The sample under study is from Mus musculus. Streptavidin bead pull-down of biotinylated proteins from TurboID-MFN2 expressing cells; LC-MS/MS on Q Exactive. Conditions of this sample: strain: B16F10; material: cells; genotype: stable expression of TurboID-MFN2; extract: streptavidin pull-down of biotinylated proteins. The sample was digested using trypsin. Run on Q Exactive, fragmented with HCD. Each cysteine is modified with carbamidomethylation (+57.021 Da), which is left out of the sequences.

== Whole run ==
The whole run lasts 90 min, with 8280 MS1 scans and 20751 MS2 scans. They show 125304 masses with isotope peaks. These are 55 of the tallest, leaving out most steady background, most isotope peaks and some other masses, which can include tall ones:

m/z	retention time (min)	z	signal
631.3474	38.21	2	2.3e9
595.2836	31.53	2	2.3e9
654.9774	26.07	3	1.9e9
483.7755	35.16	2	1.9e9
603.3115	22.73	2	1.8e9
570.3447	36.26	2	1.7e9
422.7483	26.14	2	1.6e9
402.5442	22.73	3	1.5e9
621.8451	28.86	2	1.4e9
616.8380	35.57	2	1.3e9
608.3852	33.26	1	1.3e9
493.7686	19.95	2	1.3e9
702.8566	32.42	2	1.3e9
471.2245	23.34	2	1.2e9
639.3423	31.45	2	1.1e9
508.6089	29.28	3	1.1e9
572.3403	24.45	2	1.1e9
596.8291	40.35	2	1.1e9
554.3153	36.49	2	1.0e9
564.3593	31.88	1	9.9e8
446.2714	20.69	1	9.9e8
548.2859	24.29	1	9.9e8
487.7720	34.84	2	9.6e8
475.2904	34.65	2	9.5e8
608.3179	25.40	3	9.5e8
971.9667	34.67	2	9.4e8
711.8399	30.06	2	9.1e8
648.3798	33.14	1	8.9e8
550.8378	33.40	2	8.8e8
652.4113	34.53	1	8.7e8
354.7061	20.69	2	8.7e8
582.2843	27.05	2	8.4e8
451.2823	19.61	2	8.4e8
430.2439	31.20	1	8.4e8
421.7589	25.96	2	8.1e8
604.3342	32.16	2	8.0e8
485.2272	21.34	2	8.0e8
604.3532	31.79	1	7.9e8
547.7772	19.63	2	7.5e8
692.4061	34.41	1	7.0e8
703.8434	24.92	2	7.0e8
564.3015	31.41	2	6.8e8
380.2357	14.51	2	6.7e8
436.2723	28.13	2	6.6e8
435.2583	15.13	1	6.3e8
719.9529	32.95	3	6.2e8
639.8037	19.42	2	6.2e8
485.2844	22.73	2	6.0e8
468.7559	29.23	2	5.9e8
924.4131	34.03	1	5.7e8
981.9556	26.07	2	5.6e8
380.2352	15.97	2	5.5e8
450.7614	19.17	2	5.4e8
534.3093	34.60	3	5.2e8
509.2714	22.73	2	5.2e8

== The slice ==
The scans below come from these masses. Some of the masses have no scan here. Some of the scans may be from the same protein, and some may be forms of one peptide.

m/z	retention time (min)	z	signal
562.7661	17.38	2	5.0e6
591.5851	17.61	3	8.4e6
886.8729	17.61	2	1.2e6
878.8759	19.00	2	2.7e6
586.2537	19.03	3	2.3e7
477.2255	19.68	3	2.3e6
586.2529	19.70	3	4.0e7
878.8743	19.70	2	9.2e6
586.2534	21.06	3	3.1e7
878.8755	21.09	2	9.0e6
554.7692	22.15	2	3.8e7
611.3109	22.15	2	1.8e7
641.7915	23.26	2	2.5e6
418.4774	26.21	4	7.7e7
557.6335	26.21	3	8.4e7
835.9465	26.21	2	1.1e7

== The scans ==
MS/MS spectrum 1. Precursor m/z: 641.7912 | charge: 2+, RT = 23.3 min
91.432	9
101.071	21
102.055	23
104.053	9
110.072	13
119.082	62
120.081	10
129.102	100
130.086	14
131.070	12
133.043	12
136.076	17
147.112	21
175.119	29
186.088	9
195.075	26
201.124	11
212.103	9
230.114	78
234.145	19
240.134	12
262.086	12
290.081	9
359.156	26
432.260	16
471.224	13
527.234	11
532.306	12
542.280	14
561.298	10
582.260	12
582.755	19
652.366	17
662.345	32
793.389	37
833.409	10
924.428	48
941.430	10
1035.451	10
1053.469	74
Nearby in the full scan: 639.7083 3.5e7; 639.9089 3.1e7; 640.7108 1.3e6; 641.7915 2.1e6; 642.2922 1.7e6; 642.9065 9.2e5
Peak annotations:
y1	175.119
y3	432.260
y4	561.298
y5	662.345
y6	793.389
y7	924.428
y8	1053.469
y8 2+	527.234
b2	230.114
b3	359.156
y8-H2O	1035.451
y9-H2O 2+	582.260
y9-NH3 2+	582.755
b2-H2O	212.103
Q immonium	101.071
E immonium	102.055
M immonium	104.053
Plausible peptides:
- TQEMMTEKER | near certain
From: Kinectin (Ktn1, Q61595)

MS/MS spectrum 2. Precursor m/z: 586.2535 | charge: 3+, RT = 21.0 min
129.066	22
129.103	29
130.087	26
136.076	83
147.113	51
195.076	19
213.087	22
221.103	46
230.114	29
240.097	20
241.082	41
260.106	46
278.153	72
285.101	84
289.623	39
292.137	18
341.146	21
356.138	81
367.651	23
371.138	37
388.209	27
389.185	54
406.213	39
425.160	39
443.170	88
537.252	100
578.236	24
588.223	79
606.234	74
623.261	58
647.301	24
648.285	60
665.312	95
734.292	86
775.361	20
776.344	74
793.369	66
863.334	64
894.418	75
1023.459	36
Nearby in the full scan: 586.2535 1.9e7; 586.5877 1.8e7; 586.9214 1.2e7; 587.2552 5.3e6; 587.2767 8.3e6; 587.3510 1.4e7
Peak annotations:
y1	147.113
y2	278.153
y3	406.213
y4	537.252
y5	665.312
y6	793.369
y7	894.418
y8	1023.459
b2	285.101
b3	356.138
b4	443.170
b5	606.234
b6	734.292
b6 2+	367.651
b7	863.334
y1-H2O	129.103
y1-NH3	130.087
y3-NH3	389.185
y5-NH3	648.285
y6-NH3	776.344
b2-CH4SO	221.103
b4-H2O	425.160
b5-H2O	588.223
a5	578.236
internal TQ	230.114
internal QM	260.106
Y immonium	136.076
Plausible peptides:
- M[Oxidation]HASYQETQQMQMK | near certain
From: Kinectin (Ktn1, Q61595)

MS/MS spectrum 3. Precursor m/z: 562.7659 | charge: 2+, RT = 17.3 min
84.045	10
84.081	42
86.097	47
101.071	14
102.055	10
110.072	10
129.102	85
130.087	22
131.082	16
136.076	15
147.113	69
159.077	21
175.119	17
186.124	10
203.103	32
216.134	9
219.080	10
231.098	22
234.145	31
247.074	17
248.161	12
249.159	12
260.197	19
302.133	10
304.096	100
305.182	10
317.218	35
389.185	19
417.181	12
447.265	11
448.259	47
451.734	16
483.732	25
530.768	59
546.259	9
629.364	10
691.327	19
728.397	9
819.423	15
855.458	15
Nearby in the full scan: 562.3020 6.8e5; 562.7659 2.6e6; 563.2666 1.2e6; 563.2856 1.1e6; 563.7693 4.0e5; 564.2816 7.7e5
Peak annotations:
y1	147.113
y2	234.145
y3	305.182
y7	691.327
y8	819.423
y9 2+	483.732
b2	159.077
y1-H2O	129.102
y1-NH3	130.087
y2-H2O	216.134
y9-CH4SO 2+	451.734
b4-NH3	417.181
a2	131.082
prec-CH4SO 2+	530.768
E-H2O immonium	84.045
K-NH3 immonium	84.081
E immonium	102.055
Plausible peptides:
- SAM[Oxidation]KEDAAASK | near certain
From: Kinectin (Ktn1, Q61595)

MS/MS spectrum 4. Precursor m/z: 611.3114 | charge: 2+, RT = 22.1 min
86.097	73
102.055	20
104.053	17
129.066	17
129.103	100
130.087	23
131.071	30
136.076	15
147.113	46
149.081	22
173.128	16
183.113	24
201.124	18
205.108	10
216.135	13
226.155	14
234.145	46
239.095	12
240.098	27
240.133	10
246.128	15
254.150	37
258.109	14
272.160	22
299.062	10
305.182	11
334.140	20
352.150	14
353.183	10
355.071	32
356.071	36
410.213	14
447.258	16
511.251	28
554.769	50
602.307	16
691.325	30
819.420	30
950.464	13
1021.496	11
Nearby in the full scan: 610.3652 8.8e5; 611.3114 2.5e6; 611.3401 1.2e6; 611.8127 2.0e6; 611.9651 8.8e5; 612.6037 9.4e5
Compared with scan 3, this peptide measures about 97.09 Da heavier. Shared peaks include scan 3's y1, y2, y3, y7 and y8.
Peak annotations:
y1	147.113
y2	234.145
y3	305.182
y5	447.258
y7	691.325
y8	819.420
y8 2+	410.213
y9	950.464
y10	1021.496
y10 2+	511.251
y11 2+	554.769
b2	201.124
b3	272.160
y1-H2O	129.103
y1-NH3	130.087
y2-H2O	216.135
b2-H2O	183.113
b3-H2O	254.150
a2	173.128
prec-H2O 2+	602.307
internal DAA	258.109
L/I immonium	86.097
E immonium	102.055
M immonium	104.053
Plausible peptides:
- LSAMKEDAAASK | near certain
From: Kinectin (Ktn1, Q61595)

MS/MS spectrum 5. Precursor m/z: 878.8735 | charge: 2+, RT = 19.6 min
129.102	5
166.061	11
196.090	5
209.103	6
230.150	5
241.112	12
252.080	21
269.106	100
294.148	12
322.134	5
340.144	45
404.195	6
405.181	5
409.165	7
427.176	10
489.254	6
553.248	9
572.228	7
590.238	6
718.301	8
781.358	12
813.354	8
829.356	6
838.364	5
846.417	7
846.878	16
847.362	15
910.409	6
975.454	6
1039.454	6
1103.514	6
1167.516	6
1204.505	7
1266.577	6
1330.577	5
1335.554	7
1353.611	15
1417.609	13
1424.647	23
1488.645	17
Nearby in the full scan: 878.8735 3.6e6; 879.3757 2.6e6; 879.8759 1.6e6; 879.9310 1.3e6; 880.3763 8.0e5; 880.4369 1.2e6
Peak annotations:
y2	294.148
y4	553.248
y7	910.409
y8	1039.454
y9	1167.516
y10	1330.577
y11	1417.609
y12	1488.645
y13 2+	813.354
b2	269.106
b3	340.144
b4	427.176
b5	590.238
b6	718.301
b10	1204.505
b11	1335.554
y1-H2O	129.102
y2-CH4SO	230.150
y3-H2O	404.195
y3-NH3	405.181
y7-CH4SO	846.417
y8-CH4SO	975.454
y9-CH4SO	1103.514
y10-CH4SO	1266.577
y11-CH4SO	1353.611
y12-CH4SO	1424.647
y13-CH4SO 2+	781.358
b3-H2O	322.134
b4-H2O	409.165
b5-H2O	572.228
a2	241.112
prec-CH4SO 2+	846.878
internal HA	209.103
Plausible peptides:
- MHASYQETQQMQM[Oxidation]K | near certain
From: Kinectin (Ktn1, Q61595)

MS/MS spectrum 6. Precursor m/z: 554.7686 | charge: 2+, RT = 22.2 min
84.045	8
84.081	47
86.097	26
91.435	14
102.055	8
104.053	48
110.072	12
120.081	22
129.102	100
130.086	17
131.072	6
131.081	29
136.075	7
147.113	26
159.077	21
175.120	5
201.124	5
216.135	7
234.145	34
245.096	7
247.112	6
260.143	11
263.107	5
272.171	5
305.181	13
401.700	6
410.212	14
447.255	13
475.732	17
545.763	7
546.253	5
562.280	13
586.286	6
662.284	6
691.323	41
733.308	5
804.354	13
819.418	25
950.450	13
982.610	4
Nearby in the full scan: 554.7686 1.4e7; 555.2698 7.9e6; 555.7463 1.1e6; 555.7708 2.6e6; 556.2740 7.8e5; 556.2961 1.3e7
Against scan 3, the neutral mass is about 15.99 Da lighter. Shared peaks include scan 3's b2, y1, y2, y3, y7 and y8. Shifted by that mass, divided by the ion's charge: that scan's y9 2+ to 475.732.
Peak annotations:
y1	147.113
y2	234.145
y3	305.181
y5	447.255
y6	562.280
y7	691.323
y8	819.418
y8 2+	410.212
y9	950.450
y9 2+	475.732
b2	159.077
b6	662.284
b7	733.308
b8	804.354
y1-H2O	129.102
y1-NH3	130.086
y2-H2O	216.135
y8-NH3 2+	401.700
a2	131.081
prec-H2O 2+	545.763
prec-NH3 2+	546.253
internal MK	260.143
E-H2O immonium	84.045
K-NH3 immonium	84.081
E immonium	102.055
M immonium	104.053
Plausible peptides:
- SAMKEDAAASK | near certain
From: Kinectin (Ktn1, Q61595)

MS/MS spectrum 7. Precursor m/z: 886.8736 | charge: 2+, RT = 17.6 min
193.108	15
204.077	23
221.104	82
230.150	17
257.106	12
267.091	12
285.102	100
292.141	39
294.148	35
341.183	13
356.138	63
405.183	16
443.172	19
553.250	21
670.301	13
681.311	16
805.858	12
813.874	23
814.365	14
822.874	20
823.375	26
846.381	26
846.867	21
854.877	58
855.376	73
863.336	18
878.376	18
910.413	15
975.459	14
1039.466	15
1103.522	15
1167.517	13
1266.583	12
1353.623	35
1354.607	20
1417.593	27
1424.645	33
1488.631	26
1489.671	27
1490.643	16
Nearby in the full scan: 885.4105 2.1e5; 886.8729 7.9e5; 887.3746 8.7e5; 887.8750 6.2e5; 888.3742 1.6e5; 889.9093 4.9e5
Relative to scan 2, this peptide measures about 15.99 Da heavier. The peaks in common include that scan's b2, b3, b4 and b7. Shifted by that mass: that scan's y2 to 294.148, y4 to 553.250, y5 to 681.311, y7 to 910.413, y8 to 1039.466.
Peak annotations:
y2	294.148
y4	553.250
y5	681.311
y7	910.413
y8	1039.466
y9	1167.517
y11	1417.593
y12	1488.631
b2	285.102
b3	356.138
b4	443.172
b7	863.336
y2-CH4SO	230.150
y3-NH3	405.183
y8-CH4SO	975.459
y9-CH4SO	1103.522
y10-CH4SO	1266.583
y12-CH4SO	1424.645
b2-CH4SO	221.104
b2-H2O	267.091
b3-CH4SO	292.141
a2	257.106
prec-CH4SO 2+	854.877
prec-CH4SO 2+ iso1	855.376
Plausible peptides:
- M[Oxidation]HASYQETQQMQM[Oxidation]K | very likely
From: Kinectin (Ktn1, Q61595)

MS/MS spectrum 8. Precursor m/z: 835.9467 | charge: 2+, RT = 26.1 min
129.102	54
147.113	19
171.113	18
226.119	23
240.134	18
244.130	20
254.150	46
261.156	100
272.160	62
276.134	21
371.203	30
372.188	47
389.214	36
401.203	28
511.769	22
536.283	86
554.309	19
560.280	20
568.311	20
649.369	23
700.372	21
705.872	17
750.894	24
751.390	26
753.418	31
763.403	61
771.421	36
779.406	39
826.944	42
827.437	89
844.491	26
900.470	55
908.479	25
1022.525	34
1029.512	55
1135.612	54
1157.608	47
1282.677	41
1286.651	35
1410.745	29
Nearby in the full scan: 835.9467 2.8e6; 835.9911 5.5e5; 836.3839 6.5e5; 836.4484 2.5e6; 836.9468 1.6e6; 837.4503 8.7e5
Peak annotations:
y1	147.113
y2	261.156
y3	389.214
y4	536.283
y5	649.369
y7	900.470
y8	1029.512
y9	1157.608
y10	1286.651
y11 2+	700.372
y12 2+	750.894
y13 2+	779.406
b2	171.113
b3	272.160
b7	771.421
b8	908.479
b9	1022.525
b9 2+	511.769
b10	1135.612
b10 2+	568.311
b11	1282.677
b12	1410.745
b12 2+	705.872
y1-H2O	129.102
y2-NH3	244.130
y3-H2O	371.203
y3-NH3	372.188
b3-H2O	254.150
b7-H2O	753.418
prec-H2O 2+	826.944
prec-NH3 2+	827.437
internal FQ	276.134
internal GTLE	401.203
y12 2+ iso1	751.390
Plausible peptides:
- IGTLEKEHNIFQNK | near certain
From: Kinectin (Ktn1, Q61595)

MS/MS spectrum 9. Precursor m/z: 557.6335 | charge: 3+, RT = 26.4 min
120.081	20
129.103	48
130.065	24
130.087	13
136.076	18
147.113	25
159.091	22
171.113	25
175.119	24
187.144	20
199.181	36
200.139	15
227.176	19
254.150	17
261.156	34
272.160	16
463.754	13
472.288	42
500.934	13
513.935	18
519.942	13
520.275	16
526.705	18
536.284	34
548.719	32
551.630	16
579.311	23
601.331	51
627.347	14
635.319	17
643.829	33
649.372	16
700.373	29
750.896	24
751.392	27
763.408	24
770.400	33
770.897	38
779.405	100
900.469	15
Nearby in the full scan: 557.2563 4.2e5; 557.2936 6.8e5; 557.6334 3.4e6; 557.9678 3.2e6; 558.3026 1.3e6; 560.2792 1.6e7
The same neutral mass as scan 8, in a different charge state and at about the same time. The peaks in common include scan 8's y1, y2, y4, y5, y7, y11 2+, y12 2+ and y13 2+.
Peak annotations:
y1	147.113
y2	261.156
y4	536.284
y5	649.372
y6	763.408
y7	900.469
y9 2+	579.311
y10 2+	643.829
y11 2+	700.373
y12 2+	750.896
y12 3+	500.934
y13 2+	779.405
y13 3+	519.942
b2	171.113
b3	272.160
y1-H2O	129.103
y1-NH3	130.087
y10-NH3 2+	635.319
y13-H2O 2+	770.400
y13-NH3 2+	770.897
b3-H2O	254.150
prec-H2O 3+	551.630
F immonium	120.081
y13 3+ iso1	520.275
y12 2+ iso1	751.392
Plausible peptides:
- IGTLEKEHNIFQNK | near certain
From: Kinectin (Ktn1, Q61595)

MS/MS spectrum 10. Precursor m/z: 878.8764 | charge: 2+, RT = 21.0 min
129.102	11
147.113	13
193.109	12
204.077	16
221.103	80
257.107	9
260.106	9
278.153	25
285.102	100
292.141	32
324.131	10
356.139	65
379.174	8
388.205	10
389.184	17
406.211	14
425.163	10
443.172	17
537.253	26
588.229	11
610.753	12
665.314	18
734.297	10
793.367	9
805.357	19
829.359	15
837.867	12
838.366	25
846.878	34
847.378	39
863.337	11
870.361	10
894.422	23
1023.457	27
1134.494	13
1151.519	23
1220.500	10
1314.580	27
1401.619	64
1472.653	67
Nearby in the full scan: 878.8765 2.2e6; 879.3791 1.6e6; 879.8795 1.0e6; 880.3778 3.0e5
Same neutral mass as scan 2, at another charge and at about the same time. Recurring here: scan 2's y1, y2, y3, y4, y5, y6, y7 and y8.
Peak annotations:
y1	147.113
y2	278.153
y3	406.211
y4	537.253
y5	665.314
y6	793.367
y7	894.422
y8	1023.457
y9	1151.519
y10	1314.580
y11	1401.619
y12	1472.653
y13 2+	805.357
b2	285.102
b3	356.139
b4	443.172
b6	734.297
b7	863.337
b10	1220.500
b10 2+	610.753
y1-H2O	129.102
y3-NH3	389.184
y9-NH3	1134.494
b2-CH4SO	221.103
b3-CH4SO	292.141
b4-CH4SO	379.174
b4-H2O	425.163
b5-H2O	588.229
a2	257.107
prec-CH4SO 2+	846.878
prec-NH3 2+	870.361
internal QM	260.106
prec-CH4SO 2+ iso1	847.378
Plausible peptides:
- M[Oxidation]HASYQETQQMQMK | near certain
From: Kinectin (Ktn1, Q61595)

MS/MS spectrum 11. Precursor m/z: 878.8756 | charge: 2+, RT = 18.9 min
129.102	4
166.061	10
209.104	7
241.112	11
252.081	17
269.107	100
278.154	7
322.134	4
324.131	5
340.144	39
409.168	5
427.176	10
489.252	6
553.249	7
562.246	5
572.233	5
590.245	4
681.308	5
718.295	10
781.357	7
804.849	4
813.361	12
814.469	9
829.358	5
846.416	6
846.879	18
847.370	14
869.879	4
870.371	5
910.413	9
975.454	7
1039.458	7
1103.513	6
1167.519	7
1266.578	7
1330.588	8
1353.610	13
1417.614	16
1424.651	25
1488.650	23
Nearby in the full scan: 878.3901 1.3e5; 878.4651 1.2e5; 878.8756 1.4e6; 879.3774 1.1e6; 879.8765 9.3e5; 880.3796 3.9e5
The same precursor as scan 5. A modification may sit on another residue here, which would move the fragments between the two sites. Recurring here: scan 5's y4, y7, y8, y9, y10, y11, y12 and y13 2+.
Peak annotations:
y2	278.154
y4	553.249
y5	681.308
y7	910.413
y8	1039.458
y9	1167.519
y10	1330.588
y11	1417.614
y12	1488.650
y13 2+	813.361
b2	269.107
b3	340.144
b4	427.176
b5	590.245
b6	718.295
y1-H2O	129.102
y4-CH4SO	489.252
y7-CH4SO	846.416
y8-CH4SO	975.454
y9-CH4SO	1103.513
y10-CH4SO	1266.578
y11-CH4SO	1353.610
y12-CH4SO	1424.651
y13-CH4SO 2+	781.357
y13-NH3 2+	804.849
b3-H2O	322.134
b4-H2O	409.168
b5-H2O	572.233
a2	241.112
a5	562.246
prec-CH4SO 2+	846.879
prec-H2O 2+	869.879
prec-NH3 2+	870.371
internal HA	209.104
Plausible peptides:
- MHASYQETQQM[Oxidation]QMK | very likely
- MHASYQETQQMQM[Oxidation]K | long shot
From: Kinectin (Ktn1, Q61595)

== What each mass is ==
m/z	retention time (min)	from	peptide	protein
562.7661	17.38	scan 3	SAM[Oxidation]KEDAAASK	Ktn1
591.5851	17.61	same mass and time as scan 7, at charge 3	M[Oxidation]HASYQETQQMQM[Oxidation]K	Ktn1
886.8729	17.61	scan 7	M[Oxidation]HASYQETQQMQM[Oxidation]K	Ktn1
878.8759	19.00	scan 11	MHASYQETQQM[Oxidation]QMK (site uncertain)	Ktn1
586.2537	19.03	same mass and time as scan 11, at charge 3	MHASYQETQQM[Oxidation]QMK (site uncertain)	Ktn1
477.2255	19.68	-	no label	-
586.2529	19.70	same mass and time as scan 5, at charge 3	MHASYQETQQMQM[Oxidation]K	Ktn1
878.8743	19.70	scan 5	MHASYQETQQMQM[Oxidation]K	Ktn1
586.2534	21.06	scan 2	M[Oxidation]HASYQETQQMQMK	Ktn1
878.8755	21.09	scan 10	M[Oxidation]HASYQETQQMQMK	Ktn1
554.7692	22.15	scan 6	SAMKEDAAASK	Ktn1
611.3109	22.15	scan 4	LSAMKEDAAASK	Ktn1
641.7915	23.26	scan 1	TQEMMTEKER	Ktn1
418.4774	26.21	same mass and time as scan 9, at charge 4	IGTLEKEHNIFQNK	Ktn1
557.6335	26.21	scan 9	IGTLEKEHNIFQNK	Ktn1
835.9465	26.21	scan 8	IGTLEKEHNIFQNK	Ktn1

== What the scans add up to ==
- Scans 1, 2, 3, 4, 5, 6, 7, 8, 9, 10 and 11: 5 peptides of Kinectin (Ktn1, Q61595). These scans cover residues 344-355, 362-371 and 383-410 of its 1327 residues.